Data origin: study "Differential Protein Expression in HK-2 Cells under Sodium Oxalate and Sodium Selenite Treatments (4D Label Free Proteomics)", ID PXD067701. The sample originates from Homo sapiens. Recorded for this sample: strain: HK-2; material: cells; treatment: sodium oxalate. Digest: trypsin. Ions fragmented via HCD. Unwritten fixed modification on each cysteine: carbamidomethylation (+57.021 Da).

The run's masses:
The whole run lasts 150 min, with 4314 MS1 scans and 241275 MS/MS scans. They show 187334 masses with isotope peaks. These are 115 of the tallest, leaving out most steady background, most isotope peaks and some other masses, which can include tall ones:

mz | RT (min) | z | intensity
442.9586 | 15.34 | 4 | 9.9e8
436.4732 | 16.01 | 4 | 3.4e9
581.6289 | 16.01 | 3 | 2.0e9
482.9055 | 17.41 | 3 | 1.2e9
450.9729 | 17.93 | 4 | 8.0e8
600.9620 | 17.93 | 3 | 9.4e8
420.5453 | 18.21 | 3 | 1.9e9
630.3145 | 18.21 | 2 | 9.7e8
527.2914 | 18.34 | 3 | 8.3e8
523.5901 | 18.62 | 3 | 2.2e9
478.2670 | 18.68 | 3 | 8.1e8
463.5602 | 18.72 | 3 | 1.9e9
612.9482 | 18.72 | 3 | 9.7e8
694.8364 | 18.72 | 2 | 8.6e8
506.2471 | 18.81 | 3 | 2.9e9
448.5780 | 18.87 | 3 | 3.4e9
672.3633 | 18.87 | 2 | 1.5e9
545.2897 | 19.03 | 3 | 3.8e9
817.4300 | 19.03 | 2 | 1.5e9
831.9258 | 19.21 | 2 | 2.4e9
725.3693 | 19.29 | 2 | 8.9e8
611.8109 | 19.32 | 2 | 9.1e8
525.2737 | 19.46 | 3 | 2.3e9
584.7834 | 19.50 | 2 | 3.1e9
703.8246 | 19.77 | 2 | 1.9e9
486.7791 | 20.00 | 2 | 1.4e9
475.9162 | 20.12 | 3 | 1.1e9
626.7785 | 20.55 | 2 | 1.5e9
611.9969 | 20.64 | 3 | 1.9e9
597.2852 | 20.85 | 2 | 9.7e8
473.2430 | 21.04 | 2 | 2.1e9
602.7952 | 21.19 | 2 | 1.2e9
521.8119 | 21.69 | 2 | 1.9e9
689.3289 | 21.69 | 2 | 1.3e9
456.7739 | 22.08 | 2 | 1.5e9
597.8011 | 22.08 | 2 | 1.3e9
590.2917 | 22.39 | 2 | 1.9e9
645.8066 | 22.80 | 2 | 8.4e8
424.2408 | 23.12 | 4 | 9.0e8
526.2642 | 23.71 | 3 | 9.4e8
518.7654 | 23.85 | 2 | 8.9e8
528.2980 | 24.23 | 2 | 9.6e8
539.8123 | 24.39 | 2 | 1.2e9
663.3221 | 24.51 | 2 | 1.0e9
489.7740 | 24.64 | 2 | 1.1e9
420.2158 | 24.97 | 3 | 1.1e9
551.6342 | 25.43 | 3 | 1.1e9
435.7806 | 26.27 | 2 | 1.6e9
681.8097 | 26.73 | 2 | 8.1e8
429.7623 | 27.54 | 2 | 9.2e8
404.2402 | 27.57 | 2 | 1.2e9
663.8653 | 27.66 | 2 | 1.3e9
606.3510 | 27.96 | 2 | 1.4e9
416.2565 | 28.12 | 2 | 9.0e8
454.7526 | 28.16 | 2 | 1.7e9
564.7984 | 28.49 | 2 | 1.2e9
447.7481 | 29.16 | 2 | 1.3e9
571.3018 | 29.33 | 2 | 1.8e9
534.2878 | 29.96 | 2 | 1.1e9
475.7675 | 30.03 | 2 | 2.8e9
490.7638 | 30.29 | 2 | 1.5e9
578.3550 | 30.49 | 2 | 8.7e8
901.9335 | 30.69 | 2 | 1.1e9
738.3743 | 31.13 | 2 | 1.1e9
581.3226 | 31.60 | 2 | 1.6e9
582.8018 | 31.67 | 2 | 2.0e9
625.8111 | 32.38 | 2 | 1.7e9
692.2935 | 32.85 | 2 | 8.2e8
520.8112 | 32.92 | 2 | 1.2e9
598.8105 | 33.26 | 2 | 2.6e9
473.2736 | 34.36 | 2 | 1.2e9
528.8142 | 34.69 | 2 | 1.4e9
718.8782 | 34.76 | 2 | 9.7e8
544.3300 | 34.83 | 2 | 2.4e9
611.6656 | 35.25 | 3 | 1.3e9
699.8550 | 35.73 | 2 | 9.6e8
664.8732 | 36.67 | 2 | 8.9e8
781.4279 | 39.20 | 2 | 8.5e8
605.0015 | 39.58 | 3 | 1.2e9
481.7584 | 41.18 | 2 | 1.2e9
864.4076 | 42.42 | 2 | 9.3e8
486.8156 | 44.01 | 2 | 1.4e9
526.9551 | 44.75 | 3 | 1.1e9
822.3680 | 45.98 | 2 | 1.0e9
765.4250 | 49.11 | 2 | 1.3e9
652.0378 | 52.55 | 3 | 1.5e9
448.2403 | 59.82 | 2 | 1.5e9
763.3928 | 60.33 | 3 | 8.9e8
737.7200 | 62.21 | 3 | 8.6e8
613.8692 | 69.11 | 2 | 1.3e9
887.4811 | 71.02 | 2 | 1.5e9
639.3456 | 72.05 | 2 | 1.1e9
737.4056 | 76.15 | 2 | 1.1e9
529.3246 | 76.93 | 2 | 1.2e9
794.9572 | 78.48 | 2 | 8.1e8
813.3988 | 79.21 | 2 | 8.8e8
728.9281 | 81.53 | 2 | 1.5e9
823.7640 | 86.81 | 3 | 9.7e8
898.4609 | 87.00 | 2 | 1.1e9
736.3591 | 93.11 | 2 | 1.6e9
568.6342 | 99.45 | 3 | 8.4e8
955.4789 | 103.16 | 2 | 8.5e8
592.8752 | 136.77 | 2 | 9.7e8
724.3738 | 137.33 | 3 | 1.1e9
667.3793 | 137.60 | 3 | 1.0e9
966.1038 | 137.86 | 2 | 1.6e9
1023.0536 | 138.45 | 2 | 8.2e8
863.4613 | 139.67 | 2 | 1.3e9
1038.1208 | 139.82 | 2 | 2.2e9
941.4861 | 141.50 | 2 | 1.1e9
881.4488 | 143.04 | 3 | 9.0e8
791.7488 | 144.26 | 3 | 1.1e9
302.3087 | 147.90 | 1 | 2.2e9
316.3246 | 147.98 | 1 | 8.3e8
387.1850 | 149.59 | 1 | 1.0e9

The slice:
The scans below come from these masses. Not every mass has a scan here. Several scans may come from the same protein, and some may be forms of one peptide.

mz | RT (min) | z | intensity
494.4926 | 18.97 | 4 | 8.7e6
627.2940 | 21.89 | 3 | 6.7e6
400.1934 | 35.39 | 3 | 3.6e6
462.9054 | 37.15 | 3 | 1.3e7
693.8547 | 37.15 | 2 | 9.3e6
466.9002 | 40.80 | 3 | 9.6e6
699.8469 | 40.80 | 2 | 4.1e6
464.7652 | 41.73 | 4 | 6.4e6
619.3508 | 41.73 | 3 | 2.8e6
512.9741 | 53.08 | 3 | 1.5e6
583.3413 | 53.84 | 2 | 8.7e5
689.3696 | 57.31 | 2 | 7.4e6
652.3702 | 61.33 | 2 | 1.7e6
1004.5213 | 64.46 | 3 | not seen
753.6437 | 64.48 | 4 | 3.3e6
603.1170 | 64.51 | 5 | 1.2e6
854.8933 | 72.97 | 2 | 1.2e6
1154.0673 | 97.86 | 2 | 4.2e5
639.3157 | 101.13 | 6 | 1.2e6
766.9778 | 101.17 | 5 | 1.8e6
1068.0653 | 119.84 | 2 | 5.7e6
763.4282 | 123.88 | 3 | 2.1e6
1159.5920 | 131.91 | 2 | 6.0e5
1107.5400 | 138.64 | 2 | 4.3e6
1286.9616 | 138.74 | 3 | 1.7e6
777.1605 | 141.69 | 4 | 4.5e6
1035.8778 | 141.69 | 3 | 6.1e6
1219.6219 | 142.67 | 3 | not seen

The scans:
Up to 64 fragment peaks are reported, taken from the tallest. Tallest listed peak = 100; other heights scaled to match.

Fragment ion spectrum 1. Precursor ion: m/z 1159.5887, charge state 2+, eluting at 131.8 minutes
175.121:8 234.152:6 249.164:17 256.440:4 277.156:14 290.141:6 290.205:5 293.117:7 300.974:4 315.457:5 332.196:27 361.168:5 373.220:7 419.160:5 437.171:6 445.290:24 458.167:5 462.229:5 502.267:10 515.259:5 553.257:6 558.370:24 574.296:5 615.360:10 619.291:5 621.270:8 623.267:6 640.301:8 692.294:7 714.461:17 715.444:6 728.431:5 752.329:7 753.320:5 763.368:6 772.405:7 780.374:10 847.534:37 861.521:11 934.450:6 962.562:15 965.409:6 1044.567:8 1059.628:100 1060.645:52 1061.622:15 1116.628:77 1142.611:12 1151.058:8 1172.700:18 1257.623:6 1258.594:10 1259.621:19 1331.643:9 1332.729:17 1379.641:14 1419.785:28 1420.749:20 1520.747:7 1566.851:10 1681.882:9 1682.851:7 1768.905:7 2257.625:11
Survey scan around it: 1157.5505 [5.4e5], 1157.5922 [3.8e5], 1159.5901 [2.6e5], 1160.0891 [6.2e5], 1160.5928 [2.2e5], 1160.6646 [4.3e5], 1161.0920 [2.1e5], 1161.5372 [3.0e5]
Candidate sequences:
- IYEGSSDFSCLPTFGVIIGQK: 99%
Marked peaks:
249.164	a2
277.156	b2
332.196	y3
437.171	YEGS internal
502.267	PTFGV internal
558.370	y5
714.461	y7
752.329	b7
861.521	y8
962.562	y9
1059.628	y10
1151.058	precursor-NH3^2+
1172.700	y11
1332.729	y12
1419.785	y13
1566.851	y14
1681.882	y15
1768.905	y16

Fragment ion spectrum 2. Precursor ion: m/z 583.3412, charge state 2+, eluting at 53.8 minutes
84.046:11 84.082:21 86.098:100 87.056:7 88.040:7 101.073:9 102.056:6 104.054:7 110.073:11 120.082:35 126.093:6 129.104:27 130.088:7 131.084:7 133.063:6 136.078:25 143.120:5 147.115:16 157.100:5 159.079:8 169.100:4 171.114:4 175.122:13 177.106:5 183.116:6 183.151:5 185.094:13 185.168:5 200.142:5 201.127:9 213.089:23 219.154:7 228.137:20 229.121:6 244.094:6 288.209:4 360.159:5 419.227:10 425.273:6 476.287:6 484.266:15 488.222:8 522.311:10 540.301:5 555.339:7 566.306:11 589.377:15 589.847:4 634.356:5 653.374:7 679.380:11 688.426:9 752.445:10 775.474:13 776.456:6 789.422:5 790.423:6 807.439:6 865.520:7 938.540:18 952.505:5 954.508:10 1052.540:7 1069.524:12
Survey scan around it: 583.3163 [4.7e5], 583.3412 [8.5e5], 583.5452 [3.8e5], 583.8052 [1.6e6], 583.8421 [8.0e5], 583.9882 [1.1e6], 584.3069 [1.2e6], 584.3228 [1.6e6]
Candidate sequences:
- INYSVILSTR: 99%
Marked peaks:
86.098	immonium L/I
87.056	immonium N
136.078	immonium Y
175.122	y1
200.142	a2
228.137	b2
476.287	y4
589.377	y5
688.426	y6
775.474	y7
938.540	y8

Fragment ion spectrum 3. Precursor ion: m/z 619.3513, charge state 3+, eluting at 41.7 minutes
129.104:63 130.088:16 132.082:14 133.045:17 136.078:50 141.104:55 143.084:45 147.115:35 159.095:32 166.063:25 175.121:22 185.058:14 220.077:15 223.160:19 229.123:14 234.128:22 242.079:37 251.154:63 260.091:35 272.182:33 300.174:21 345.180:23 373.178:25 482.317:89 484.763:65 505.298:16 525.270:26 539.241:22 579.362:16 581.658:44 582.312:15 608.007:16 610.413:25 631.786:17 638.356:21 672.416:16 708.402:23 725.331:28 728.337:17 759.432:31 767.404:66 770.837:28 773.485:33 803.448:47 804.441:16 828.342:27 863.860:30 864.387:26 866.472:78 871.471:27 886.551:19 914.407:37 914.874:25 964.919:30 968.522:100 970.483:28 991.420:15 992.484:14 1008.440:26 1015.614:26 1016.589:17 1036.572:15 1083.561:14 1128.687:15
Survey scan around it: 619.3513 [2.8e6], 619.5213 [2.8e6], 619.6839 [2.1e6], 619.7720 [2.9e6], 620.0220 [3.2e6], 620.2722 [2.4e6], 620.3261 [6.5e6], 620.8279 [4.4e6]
Candidate sequences:
- LHGEQYLELYKPLPR: 99%
Marked peaks:
136.078	immonium Y
175.121	y1
223.160	a2
251.154	b2
482.317	y4
581.658	y14^3+
610.413	y5
728.337	b6
773.485	y6
803.448	y13^2+
886.551	y7
970.483	b8
1015.614	y8
1083.561	b9
1128.687	y9

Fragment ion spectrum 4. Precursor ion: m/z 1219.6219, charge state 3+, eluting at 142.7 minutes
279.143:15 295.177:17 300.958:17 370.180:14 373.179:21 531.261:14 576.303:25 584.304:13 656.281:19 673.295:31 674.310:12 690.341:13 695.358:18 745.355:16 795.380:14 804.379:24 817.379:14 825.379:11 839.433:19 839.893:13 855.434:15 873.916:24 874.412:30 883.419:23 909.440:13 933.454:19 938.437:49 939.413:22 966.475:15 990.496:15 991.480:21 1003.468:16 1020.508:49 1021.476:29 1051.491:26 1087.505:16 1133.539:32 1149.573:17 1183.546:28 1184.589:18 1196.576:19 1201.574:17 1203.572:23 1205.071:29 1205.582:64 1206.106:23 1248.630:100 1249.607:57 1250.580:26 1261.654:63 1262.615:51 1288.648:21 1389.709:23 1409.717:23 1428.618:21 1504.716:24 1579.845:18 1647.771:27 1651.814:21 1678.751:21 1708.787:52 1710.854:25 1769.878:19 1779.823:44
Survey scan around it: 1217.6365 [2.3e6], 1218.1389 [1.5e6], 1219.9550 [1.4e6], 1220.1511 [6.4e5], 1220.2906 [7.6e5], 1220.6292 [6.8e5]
Candidate sequences:
- LSGDWNPLHIDPNFASLAGFDKPILHGLCTFGF: 80%
Marked peaks:
370.180	y3
373.179	b4
673.295	b6
695.358	y12^2+
795.380	b14-NH3^2+
855.434	a8
873.916	b16-H2O^2+
874.412	b16-NH3^2+
883.419	b8
938.437	y8
966.475	b18-NH3^2+
990.496	y18^2+
1003.468	b9-NH3
1020.508	b9
1051.491	y9
1196.576	y22-NH3^2+
1261.654	y11
1262.615	y23^2+
1389.709	y12
1651.814	y14

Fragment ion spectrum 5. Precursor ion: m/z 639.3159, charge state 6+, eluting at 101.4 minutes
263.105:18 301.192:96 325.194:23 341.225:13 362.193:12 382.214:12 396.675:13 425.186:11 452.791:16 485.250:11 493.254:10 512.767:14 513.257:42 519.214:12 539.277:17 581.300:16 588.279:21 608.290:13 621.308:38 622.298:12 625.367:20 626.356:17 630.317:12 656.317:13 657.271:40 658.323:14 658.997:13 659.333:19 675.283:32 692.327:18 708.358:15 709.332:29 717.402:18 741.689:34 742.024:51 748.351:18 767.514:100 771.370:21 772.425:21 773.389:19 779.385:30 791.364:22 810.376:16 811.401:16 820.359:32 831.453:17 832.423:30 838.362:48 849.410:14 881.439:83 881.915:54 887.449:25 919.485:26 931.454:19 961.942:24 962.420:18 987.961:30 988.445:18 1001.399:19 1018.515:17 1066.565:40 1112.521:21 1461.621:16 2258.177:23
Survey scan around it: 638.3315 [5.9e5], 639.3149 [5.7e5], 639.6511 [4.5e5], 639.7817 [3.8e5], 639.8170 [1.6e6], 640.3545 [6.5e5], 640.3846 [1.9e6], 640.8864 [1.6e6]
Candidate sequences:
- GHETYSYYGPLNLLTFNVGYHNEHHDFPNIPGK: 90%
Marked peaks:
301.192	y3
382.214	GPLN internal
425.186	b4
512.767	y9^2+
581.300	y10^2+
625.367	y6
657.271	b6-H2O
675.283	b6
741.689	y19^3+
742.024	y19^3+ isotope
748.351	b13^2+
771.370	y13^2+
772.425	y7
779.385	y20^3+
887.449	y8
987.961	y17^2+
1001.399	b8

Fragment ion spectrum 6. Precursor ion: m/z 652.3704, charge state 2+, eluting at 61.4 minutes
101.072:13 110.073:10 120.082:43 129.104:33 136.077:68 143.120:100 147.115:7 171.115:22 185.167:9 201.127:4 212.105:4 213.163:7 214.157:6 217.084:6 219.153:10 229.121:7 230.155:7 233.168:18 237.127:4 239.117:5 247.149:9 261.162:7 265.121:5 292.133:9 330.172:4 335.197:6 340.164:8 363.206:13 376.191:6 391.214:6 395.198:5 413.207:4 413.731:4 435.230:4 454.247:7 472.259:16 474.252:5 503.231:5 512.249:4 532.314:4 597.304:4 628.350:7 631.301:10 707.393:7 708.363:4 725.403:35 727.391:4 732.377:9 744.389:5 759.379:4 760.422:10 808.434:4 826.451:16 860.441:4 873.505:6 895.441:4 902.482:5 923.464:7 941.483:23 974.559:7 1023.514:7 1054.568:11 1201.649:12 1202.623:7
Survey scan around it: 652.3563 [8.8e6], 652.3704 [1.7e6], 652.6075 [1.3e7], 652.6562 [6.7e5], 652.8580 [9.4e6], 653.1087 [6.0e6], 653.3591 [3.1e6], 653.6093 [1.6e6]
Candidate sequences:
- ESITLDLGSQIK: 80%
Marked peaks:
101.072	immonium Q
129.104	y1-H2O
147.115	y1
217.084	b2
330.172	b3
413.207	b4-H2O
532.314	y5
760.422	y7
873.505	y8
974.559	y9

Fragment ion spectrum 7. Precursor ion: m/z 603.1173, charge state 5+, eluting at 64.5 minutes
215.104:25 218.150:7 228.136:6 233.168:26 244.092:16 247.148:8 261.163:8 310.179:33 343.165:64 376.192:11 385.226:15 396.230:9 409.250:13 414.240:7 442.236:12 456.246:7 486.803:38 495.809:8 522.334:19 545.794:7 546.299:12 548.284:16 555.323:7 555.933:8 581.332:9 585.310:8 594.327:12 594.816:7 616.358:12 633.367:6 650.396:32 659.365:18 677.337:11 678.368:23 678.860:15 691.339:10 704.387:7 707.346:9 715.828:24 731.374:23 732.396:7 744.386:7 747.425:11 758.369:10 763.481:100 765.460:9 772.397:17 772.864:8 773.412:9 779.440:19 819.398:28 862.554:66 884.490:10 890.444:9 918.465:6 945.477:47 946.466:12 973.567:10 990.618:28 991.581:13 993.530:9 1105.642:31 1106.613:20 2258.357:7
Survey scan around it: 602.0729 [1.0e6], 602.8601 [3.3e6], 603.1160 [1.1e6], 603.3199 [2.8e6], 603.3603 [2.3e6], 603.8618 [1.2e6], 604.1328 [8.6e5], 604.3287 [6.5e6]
Candidate sequences:
- RLDYESQTAHDNLLTEQIHSLSIEAK: 90%
Marked peaks:
218.150	y2
385.226	b3
548.284	b4
677.337	b5
678.368	y12^2+
715.828	b12^2+
747.425	y7
884.490	y8

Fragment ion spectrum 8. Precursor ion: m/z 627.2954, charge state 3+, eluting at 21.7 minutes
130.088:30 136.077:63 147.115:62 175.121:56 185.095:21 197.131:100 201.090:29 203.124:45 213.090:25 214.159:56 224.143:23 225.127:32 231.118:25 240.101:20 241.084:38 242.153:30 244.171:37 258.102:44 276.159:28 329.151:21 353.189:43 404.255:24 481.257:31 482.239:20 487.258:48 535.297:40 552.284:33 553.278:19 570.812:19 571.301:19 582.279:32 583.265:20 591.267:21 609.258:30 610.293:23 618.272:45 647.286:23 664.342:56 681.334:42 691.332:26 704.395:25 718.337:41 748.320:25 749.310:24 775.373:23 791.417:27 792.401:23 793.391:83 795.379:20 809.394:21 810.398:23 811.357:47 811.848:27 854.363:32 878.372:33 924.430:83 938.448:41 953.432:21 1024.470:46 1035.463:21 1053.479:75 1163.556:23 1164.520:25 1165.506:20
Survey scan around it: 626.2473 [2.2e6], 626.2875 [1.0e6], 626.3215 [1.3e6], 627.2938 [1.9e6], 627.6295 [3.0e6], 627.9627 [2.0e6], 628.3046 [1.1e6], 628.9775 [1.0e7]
Candidate sequences:
- QLQEAEQEMEEMKEK: 99%
Marked peaks:
130.088	y1-NH3
147.115	y1
214.159	a2
224.143	b2-H2O
225.127	b2-NH3
242.153	b2
276.159	y2
329.151	QEA internal
353.189	b3-NH3
404.255	y3
535.297	y4
552.284	b5-H2O
591.267	y9^2+
647.286	y10-NH3^2+
664.342	y5
681.334	b6-H2O
775.373	y6-H2O
793.391	y6
809.394	b7-H2O
811.357	y13-NH3^2+
924.430	y7
1035.463	y8-H2O
1053.479	y8

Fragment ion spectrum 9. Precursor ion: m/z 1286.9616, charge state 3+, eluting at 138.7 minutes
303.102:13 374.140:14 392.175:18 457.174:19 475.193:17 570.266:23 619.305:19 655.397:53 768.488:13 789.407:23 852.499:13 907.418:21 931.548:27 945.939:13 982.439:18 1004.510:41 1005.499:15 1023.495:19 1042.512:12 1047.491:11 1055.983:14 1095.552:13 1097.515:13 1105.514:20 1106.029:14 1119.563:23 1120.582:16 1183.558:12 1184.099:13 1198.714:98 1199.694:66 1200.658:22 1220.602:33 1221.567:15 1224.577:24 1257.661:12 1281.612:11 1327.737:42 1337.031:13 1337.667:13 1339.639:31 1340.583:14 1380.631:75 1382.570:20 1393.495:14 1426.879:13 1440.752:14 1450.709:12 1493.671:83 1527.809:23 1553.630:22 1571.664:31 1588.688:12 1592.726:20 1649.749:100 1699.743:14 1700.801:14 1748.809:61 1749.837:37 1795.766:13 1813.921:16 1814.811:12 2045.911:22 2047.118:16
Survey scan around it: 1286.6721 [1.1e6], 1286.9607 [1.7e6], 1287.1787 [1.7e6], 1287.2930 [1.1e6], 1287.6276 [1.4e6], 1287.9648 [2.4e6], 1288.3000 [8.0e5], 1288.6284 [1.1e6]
Candidate sequences:
- [Acetyl]-MEATLEQHLEDTMKNPSIVGVLCTDSQGLNLGCR: 90%
Marked peaks:
303.102	b2
374.140	b3
392.175	y3
457.174	b4-H2O
475.193	b4
570.266	b5-H2O
619.305	y5
789.407	y7
907.418	b15^2+
982.439	b8
1004.510	y9
1023.495	y19^2+
1047.491	b18-NH3^2+
1055.983	b18^2+
1105.514	b19^2+
1183.558	b21^2+
1224.577	b10
1493.671	y13
1553.630	b13-H2O
1571.664	b13
1592.726	y14
1649.749	y15
1699.743	b14
1748.809	y16
1795.766	b15-H2O

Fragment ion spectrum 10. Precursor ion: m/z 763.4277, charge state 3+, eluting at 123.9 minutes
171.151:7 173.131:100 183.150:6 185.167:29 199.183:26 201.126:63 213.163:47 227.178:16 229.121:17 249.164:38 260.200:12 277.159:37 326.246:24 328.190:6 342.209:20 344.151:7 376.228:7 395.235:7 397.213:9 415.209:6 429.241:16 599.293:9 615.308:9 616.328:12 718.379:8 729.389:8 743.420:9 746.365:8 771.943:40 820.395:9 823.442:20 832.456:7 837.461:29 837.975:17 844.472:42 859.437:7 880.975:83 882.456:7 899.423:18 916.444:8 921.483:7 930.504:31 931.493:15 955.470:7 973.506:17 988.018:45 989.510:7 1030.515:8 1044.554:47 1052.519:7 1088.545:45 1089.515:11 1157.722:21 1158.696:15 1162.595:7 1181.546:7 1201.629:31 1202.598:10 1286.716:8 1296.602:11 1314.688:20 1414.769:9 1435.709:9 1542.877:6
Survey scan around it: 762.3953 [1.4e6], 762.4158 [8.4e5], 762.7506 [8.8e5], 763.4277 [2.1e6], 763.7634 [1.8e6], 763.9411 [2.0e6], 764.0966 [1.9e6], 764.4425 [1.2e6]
Candidate sequences:
- SILDVSMGAQEPSRPLFSLIK: 90%
Marked peaks:
173.131	a2
199.183	IL-CO internal
201.126	b2
227.178	IL internal
229.121	LD internal
260.200	y2
328.190	LDV internal
429.241	b4
743.420	y13^2+
746.365	b7
771.943	y14^2+
837.461	y15^2+
880.975	y16^2+
921.483	y17-H2O^2+
930.504	y17^2+
988.018	y18^2+
1044.554	y19^2+
1157.722	y10
1542.877	y14

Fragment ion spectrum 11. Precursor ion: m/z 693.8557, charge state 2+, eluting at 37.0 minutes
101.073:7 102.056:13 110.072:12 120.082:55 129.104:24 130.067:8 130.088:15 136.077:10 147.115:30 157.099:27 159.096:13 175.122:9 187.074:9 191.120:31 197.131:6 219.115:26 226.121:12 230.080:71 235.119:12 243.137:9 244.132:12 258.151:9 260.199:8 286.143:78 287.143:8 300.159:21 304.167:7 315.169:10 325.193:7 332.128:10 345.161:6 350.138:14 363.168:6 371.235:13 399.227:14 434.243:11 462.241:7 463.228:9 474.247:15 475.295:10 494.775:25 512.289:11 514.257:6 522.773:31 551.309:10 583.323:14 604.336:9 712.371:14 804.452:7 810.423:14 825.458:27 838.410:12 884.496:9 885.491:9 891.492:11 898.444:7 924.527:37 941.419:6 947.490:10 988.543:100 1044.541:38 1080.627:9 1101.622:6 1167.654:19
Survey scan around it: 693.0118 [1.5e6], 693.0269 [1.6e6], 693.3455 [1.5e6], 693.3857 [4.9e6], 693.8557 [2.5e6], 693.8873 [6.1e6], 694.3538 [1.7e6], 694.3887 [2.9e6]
Candidate sequences:
- DNLPHYNSWIK: 99%
Marked peaks:
110.072	immonium H
129.104	y1-H2O
130.088	y1-NH3
136.077	immonium Y
147.115	y1
159.096	immonium W
230.080	b2
260.199	y2
315.169	a3
325.193	NLP internal
474.247	y7^2+
514.257	y8-NH3^2+
522.773	y8^2+
810.423	y6
941.419	b8
947.490	y7
1044.541	y8

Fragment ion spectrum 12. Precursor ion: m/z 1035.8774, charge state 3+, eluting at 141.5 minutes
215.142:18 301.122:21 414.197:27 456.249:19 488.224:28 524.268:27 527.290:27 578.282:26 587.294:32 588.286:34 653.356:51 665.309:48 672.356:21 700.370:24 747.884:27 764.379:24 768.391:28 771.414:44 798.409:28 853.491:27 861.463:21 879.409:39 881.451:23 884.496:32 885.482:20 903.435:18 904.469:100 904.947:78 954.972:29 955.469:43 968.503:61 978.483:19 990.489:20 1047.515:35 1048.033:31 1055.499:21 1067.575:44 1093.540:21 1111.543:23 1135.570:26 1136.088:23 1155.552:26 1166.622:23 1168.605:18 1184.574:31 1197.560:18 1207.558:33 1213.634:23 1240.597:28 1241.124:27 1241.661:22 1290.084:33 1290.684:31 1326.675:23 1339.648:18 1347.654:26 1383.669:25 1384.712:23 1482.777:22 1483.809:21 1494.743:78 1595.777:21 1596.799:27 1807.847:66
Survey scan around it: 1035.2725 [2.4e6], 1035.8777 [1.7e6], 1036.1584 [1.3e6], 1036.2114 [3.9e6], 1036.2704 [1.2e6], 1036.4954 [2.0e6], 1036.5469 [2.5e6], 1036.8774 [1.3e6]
Candidate sequences:
- MGVEAVIALLEATPDTPACVVSLN[Deamidated]GNHAVR: 98%
Marked peaks:
488.224	b5
587.294	b6
653.356	y6
700.370	b7
747.884	y14^2+
768.391	y7
771.414	b8
798.409	y15^2+
881.451	y8
884.496	b9
954.972	y18^2+
955.469	y18^2+ isotope
968.503	y9
990.489	y19^2+
1067.575	y10
1111.543	y21^2+
1166.622	y11
1326.675	y12
1494.743	y14
1595.777	y15
1807.847	y17

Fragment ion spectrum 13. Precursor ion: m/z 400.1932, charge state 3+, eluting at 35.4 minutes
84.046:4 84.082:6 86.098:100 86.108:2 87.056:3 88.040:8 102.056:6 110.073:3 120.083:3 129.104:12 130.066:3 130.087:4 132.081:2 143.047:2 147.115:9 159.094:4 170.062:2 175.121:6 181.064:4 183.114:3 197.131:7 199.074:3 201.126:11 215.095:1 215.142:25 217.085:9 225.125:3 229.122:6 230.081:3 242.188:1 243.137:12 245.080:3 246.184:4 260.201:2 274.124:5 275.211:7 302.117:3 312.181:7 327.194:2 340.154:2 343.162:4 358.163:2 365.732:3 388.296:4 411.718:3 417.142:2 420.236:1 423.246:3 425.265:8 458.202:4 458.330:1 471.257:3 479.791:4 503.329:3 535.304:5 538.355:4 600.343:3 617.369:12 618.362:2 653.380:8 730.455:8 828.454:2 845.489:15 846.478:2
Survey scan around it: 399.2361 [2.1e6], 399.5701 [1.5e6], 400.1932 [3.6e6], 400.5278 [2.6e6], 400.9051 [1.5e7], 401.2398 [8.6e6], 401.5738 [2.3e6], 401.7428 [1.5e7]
Candidate sequences:
- DEDWDIIHR: 95%
Marked peaks:
84.046	immonium E-H2O
86.098	immonium L/I
88.040	a1
102.056	immonium E
110.073	immonium H
159.094	immonium W
175.121	y1
201.126	DI-CO internal
217.085	a2
229.122	DI internal
245.080	b2
274.124	DW-CO internal
302.117	DW internal
312.181	y2
327.194	y5^2+
411.718	y6-NH3^2+
417.142	DWD internal
420.236	y6^2+
425.265	y3
538.355	y4
653.380	y5

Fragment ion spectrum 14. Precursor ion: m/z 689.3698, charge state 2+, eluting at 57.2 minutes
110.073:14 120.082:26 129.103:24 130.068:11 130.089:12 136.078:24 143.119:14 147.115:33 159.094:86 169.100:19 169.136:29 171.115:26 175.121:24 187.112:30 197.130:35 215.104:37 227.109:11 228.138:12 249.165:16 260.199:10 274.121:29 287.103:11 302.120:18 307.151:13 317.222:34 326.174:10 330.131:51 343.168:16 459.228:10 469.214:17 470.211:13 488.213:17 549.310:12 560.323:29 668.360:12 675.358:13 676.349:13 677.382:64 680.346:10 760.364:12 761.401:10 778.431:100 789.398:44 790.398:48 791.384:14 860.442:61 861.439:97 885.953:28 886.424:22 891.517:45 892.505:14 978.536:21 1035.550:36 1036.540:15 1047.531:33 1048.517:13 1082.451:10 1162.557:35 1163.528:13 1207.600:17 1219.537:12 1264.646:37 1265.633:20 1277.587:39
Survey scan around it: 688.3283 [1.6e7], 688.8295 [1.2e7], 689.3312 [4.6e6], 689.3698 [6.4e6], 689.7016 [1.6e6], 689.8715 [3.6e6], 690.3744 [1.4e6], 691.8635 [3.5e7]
Candidate sequences:
- IGGDGSLTGANLFR: 75%
- IGGDGSLTGANIFR: 25%
Mass alone cannot separate the I and L versions.
Marked peaks for the leading candidate:
120.082	immonium F
143.119	a2
171.115	b2
175.121	y1
228.138	b3
287.103	GGDG internal
343.168	b4
469.214	b6-H2O
677.382	y6
761.401	y7-NH3
778.431	y7
891.517	y8
1264.646	y13

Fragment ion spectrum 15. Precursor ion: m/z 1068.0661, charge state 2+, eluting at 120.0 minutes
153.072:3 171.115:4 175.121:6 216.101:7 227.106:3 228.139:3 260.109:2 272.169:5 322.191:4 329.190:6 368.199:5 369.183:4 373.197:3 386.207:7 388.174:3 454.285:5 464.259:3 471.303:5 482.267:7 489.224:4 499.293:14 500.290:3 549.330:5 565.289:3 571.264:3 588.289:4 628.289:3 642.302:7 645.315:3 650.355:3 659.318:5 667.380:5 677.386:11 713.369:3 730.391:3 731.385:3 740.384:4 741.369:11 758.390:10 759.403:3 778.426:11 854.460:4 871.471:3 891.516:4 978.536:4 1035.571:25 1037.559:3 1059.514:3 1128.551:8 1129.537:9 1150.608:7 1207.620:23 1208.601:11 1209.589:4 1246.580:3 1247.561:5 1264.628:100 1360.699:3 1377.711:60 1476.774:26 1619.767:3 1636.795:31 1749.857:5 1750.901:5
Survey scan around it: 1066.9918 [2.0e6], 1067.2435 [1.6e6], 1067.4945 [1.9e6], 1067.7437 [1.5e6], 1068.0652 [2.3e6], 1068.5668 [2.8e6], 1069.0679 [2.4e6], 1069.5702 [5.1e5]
Candidate sequences:
- GITNLCVIGGDGSLTGANLFR: 50%
- GITNLCVIGGDGSLTGANIFR: 50%
Mass alone cannot separate the I and L versions.
Marked peaks for the leading candidate:
171.115	b2
175.121	y1
216.101	TN internal
260.109	CV internal
322.191	y2
368.199	b4-H2O
369.183	b4-NH3
386.207	b4
482.267	b5-NH3
499.293	b5
549.330	y4
642.302	b6-NH3
659.318	b6
677.386	y6
730.391	y15-NH3^2+
740.384	b7-H2O
741.369	b7-NH3
758.390	b7
778.426	y7
854.460	b8-NH3
871.471	b8
891.516	y8
978.536	y9
1035.571	y10
1150.608	y11
1207.620	y12
1264.628	y13
1360.699	y14-NH3
1377.711	y14
1476.774	y15
1619.767	y16-NH3
1636.795	y16

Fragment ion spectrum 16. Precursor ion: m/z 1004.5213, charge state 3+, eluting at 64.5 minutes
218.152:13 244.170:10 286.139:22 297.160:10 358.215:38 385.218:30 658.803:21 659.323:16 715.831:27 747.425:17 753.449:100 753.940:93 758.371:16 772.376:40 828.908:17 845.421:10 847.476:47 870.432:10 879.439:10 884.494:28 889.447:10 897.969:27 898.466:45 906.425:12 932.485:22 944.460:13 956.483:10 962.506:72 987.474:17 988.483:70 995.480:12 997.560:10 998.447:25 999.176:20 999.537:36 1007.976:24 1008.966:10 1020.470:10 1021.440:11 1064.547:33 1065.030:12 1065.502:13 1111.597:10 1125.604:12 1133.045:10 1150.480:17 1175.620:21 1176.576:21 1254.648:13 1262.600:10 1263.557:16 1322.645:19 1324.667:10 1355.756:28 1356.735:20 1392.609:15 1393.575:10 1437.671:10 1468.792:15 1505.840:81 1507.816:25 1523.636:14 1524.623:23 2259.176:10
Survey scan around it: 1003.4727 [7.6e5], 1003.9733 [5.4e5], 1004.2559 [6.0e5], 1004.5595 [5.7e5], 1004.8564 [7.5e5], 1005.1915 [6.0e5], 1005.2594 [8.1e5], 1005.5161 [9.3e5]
Same neutral mass as scan 7, at another charge and at about the same time. The peaks in common include that scan's b3, b12^2+, y2, y7 and y8.
Candidate sequences:
- RLDYESQTAHDNLLTEQIHSLSIEAK: 90%
Marked peaks:
218.152	y2
385.218	b3
658.803	b11^2+
659.323	b5-H2O
715.831	b12^2+
747.425	y7
828.908	b14^2+
870.432	b15-H2O^2+
879.439	b15^2+
884.494	y8
997.560	y9
1007.976	b17^2+
1125.604	y10
1133.045	b19^2+
1176.576	b20^2+
1254.648	y11
1324.667	b23-NH3^2+
1468.792	y13

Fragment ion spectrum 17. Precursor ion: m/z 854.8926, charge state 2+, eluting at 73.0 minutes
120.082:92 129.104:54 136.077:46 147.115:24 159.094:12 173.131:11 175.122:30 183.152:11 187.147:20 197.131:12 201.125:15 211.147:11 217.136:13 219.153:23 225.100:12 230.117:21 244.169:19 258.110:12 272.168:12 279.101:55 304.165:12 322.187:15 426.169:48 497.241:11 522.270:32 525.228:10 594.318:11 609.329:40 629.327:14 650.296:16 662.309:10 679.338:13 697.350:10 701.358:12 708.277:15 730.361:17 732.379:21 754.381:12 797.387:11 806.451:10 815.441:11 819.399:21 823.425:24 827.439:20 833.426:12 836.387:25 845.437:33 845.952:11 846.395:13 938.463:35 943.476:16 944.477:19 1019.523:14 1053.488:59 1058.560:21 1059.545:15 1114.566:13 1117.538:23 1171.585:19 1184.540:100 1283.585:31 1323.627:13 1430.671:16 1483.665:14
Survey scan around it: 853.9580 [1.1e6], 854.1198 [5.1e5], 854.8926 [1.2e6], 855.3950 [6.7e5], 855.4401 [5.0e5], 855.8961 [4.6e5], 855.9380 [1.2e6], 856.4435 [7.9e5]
Candidate sequences:
- YDFVMDDTISPYSR: 99%
Marked peaks:
120.082	immonium F
136.077	immonium Y
173.131	IS-CO internal
175.122	y1
201.125	IS internal
279.101	b2
426.169	b3
497.241	a4
522.270	y4
525.228	b4
823.425	y7
938.463	y8
1053.488	y9
1184.540	y10
1283.585	y11
1430.671	y12

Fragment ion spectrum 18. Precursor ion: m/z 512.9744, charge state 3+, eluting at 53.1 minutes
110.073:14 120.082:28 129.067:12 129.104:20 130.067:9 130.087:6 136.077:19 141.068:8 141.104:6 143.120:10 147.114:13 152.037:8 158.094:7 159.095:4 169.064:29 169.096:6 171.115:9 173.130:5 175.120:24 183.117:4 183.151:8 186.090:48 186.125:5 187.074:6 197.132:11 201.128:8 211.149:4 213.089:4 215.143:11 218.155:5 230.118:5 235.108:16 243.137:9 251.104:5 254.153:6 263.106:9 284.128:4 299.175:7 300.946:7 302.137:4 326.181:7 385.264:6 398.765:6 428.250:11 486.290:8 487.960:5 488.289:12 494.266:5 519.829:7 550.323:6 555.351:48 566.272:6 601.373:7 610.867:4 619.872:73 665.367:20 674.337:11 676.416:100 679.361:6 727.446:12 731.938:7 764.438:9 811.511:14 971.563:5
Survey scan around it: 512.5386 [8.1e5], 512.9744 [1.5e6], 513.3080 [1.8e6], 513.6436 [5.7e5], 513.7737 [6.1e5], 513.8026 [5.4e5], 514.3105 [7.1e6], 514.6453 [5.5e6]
Candidate sequences:
- GQLEAARPLLALER: 99%
Marked peaks:
158.094	a2
169.064	b2-NH3
175.120	y1
186.090	b2
215.143	LE-CO internal
243.137	LE internal
299.175	b3
488.289	y4
519.829	y9^2+
555.351	y10^2+
601.373	y5
610.867	y11-H2O^2+
619.872	y11^2+
676.416	y12^2+
731.938	y13-NH3^2+
811.511	y7

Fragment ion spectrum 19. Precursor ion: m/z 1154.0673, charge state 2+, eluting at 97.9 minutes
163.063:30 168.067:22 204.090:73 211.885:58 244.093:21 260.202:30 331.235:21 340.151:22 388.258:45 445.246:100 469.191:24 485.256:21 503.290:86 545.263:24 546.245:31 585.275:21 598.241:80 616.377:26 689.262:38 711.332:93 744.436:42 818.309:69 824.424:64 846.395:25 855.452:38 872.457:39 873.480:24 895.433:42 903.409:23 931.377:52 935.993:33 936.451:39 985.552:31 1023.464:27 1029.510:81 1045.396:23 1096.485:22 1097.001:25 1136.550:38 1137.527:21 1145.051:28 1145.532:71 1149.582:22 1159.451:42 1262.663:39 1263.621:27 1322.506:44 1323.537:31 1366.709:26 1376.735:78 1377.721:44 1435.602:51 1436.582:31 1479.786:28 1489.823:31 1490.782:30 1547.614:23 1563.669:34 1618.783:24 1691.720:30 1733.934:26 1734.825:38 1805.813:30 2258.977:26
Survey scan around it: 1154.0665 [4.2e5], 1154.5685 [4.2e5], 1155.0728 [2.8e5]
Candidate sequences:
- DFSSHDEINNYLQQIDQLK: 99%
Marked peaks:
260.202	y2
388.258	y3
503.290	y4
616.377	y5
689.262	b6
744.436	y6
818.309	b7
855.452	y7-NH3
931.377	b8
935.993	y15^2+
985.552	y8
1145.051	precursor-H2O^2+
1145.532	precursor-NH3^2+
1159.451	b10
1262.663	y10
1322.506	b11
1376.735	y11
1435.602	b12
1489.823	y12
1563.669	b13
1691.720	b14

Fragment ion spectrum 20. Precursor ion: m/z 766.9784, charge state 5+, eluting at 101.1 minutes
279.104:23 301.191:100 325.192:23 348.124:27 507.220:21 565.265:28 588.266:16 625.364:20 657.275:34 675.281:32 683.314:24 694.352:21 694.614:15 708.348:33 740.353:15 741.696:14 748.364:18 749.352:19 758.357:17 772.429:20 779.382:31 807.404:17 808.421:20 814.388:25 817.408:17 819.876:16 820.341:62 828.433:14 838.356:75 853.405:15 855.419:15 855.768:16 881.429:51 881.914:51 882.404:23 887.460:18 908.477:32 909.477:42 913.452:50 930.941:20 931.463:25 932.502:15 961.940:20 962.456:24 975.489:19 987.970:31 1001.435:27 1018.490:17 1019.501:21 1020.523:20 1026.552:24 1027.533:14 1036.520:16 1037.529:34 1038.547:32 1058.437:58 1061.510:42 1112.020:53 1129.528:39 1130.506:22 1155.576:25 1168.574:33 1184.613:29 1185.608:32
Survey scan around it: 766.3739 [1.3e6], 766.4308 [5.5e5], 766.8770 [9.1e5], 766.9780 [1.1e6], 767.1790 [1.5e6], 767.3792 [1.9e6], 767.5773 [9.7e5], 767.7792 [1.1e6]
Same neutral mass as scan 5, in a different charge state and at about the same time. The peaks in common include scan 5's b13^2+, y3, y6, y7, y8, y17^2+, y19^3+ and y20^3+.
Candidate sequences:
- GHETYSYYGPLNLLTFNVGYHNEHHDFPNIPGK: 90%
Marked peaks:
301.191	y3
325.192	PLN internal
625.364	y6
657.275	b6-H2O
675.281	b6
741.696	y19^3+
748.364	b13^2+
772.429	y7
779.382	y20^3+
820.341	b7-H2O
838.356	b7
855.419	b15^2+
881.429	y15^2+
887.460	y8
930.941	y16^2+
987.970	y17^2+
1058.437	b9
1061.510	y18^2+
1112.020	y19^2+
1168.574	y20^2+

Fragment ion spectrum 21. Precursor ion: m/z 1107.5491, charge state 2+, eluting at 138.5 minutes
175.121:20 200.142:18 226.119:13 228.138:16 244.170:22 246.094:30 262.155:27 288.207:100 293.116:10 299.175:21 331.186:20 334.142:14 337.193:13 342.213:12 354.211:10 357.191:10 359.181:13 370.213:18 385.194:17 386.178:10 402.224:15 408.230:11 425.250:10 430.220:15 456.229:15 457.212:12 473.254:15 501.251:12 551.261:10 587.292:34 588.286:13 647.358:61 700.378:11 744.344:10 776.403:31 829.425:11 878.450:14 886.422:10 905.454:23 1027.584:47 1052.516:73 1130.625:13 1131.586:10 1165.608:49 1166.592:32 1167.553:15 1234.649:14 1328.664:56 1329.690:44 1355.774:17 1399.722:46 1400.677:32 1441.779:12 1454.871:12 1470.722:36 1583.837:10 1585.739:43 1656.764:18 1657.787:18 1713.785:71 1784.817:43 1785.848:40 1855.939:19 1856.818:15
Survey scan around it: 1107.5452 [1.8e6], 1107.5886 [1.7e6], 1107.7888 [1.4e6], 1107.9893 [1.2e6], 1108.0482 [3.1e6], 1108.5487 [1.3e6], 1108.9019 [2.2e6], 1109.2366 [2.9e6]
Candidate sequences:
- MGGLAAGADAAYIFEEPFDIR: 99%
Marked peaks:
175.121	y1
228.138	GGL internal
246.094	b3
288.207	y2
299.175	GGLA internal
331.186	a4
359.181	b4
402.224	a5
430.220	b5
501.251	b6
647.358	y5
744.344	b9
776.403	y6
886.422	b11
905.454	y7
1052.516	y8
1165.608	y9
1328.664	y10
1399.722	y11
1470.722	y12
1585.739	y13
1656.764	y14
1713.785	y15
1784.817	y16
1855.939	y17

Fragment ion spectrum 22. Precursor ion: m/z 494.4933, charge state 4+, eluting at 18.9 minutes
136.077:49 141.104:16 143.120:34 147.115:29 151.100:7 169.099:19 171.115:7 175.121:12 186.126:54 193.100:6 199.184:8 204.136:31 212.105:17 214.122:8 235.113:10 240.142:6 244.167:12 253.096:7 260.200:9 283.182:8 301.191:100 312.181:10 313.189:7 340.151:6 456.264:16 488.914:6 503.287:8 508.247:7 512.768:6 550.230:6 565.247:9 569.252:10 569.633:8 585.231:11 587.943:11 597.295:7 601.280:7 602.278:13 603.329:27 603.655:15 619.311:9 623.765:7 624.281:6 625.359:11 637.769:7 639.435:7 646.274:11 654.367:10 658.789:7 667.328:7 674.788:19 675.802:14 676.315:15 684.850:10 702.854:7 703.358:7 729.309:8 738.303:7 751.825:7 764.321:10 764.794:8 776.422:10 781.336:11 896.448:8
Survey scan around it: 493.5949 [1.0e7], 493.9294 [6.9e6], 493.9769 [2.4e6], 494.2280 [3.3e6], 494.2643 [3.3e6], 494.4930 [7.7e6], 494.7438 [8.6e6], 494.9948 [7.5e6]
Against scan 5, the neutral mass is about 1855.91 Da lighter. Recurring here: scan 5's y3, y6 and y9^2+.
Candidate sequences:
- NVGYHNEHHDFPNIPGK: 80%
Marked peaks:
136.077	immonium Y
147.115	y1
151.100	y3^2+
186.126	a2
204.136	y2
214.122	b2
301.191	y3
313.189	y6^2+
512.768	y9^2+
587.943	y15^3+
625.359	y6
675.802	b11^2+
702.854	y12^2+
703.358	y12^2+ isotope
781.336	b13^2+

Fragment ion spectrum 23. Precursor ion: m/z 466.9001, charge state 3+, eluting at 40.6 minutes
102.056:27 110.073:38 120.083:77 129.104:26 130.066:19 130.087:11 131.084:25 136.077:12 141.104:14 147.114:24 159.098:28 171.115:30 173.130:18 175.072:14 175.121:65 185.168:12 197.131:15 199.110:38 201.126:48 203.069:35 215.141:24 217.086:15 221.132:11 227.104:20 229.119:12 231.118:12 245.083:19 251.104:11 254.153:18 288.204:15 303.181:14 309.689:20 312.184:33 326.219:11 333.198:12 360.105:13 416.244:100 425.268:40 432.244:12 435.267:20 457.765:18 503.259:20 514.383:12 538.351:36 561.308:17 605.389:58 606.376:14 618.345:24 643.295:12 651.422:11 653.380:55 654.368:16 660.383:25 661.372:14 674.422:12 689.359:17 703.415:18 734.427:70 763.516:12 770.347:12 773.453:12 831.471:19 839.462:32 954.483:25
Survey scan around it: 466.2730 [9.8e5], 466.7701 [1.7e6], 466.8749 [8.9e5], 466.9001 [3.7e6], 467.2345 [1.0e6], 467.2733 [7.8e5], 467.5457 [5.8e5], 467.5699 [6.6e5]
Against scan 13, the neutral mass is about 200.12 Da heavier. Recurring here: scan 13's y1, y2, y3, y4 and y5.
Candidate sequences:
- ISDEDWDIIHR: 99%
Marked peaks:
102.056	immonium E
110.073	immonium H
173.130	a2
175.121	y1
201.126	b2
312.184	y2
360.105	DED internal
425.268	y3
538.351	y4
643.295	y10^2+
653.380	y5
839.462	y6
954.483	y7

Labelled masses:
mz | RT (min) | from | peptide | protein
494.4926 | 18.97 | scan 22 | NVGYHNEHHDFPNIPGK (uncertain) | DEGS1, if the peptide is right
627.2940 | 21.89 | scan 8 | QLQEAEQEMEEMKEK | GOLGB1
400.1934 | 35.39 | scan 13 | DEDWDIIHR | HSD17B4
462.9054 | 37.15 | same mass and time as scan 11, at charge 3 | DNLPHYNSWIK | DEGS1
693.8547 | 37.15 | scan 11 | DNLPHYNSWIK | DEGS1
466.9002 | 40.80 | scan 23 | ISDEDWDIIHR | HSD17B4
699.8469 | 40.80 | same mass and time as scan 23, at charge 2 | ISDEDWDIIHR | HSD17B4
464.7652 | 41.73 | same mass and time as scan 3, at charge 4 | LHGEQYLELYKPLPR | HSD17B4
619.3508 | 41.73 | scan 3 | LHGEQYLELYKPLPR | HSD17B4
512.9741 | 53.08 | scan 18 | GQLEAARPLLALER | TNFAIP2
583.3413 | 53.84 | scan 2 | INYSVILSTR | EPDR1
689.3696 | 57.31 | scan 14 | IGGDGSLTGANLFR (I or L uncertain) | PFKP (or a close relative)
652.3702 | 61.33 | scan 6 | ESITLDLGSQIK (uncertain) | TNFAIP2, if the peptide is right
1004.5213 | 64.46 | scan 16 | RLDYESQTAHDNLLTEQIHSLSIEAK | GOLGB1
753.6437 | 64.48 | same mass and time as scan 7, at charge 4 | RLDYESQTAHDNLLTEQIHSLSIEAK | GOLGB1
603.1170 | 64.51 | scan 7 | RLDYESQTAHDNLLTEQIHSLSIEAK | GOLGB1
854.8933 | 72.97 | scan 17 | YDFVMDDTISPYSR | DEGS1
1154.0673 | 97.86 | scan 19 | DFSSHDEINNYLQQIDQLK | GOLGB1
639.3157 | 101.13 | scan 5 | GHETYSYYGPLNLLTFNVGYHNEHHDFPNIPGK | DEGS1
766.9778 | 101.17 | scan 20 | GHETYSYYGPLNLLTFNVGYHNEHHDFPNIPGK | DEGS1
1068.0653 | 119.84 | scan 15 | GITNLCVIGGDGSLTGANLFR (I or L uncertain) | PFKP (or a close relative)
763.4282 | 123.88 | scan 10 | SILDVSMGAQEPSRPLFSLIK | TNFAIP2
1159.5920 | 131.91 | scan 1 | IYEGSSDFSCLPTFGVIIGQK | HSD17B4
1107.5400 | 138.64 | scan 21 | MGGLAAGADAAYIFEEPFDIR | PFKP
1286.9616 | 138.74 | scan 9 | [Acetyl]-MEATLEQHLEDTMKNPSIVGVLCTDSQGLNLGCR | LAMTOR5
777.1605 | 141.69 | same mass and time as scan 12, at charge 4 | MGVEAVIALLEATPDTPACVVSLN[Deamidated]GNHAVR | PFKP
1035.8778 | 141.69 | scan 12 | MGVEAVIALLEATPDTPACVVSLN[Deamidated]GNHAVR | PFKP
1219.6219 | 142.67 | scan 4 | LSGDWNPLHIDPNFASLAGFDKPILHGLCTFGF (uncertain) | HSD17B4, if the peptide is right

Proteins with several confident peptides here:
- Scans 1, 3, 13 and 23: 4 peptides of Peroxisomal multifunctional enzyme type 2 (HSD17B4, P51659). These scans cover residues 111-121, 364-384 and 405-419 of its 736 residues. Scan 4 may belong here too.
- Scans 5, 11, 17 and 20: 3 peptides of Sphingolipid delta(4)-desaturase DES1 (DEGS1, O15121). These scans cover residues 239-271, 285-295 and 298-311 of its 323 residues. Scan 22 may belong here too.
- Scans 7, 8, 16 and 19: 3 peptides of Golgin subfamily B member 1 (GOLGB1, Q14789). These scans cover residues 781-806, 1663-1677 and 1828-1846 of its 3259 residues.
- Scans 10 and 18: 2 peptides of Tumor necrosis factor alpha-induced protein 2 (TNFAIP2, Q03169). These scans cover residues 89-102 and 632-652 of its 654 residues. Scan 6 may belong here too.
- Scans 12, 14, 15 and 21: 4 peptides of ATP-dependent 6-phosphofructokinase, platelet type (PFKP, Q01813). These scans cover residues 118-138, 325-354 and 593-613 of its 784 residues. 2 of the peptides could also come from a close relative.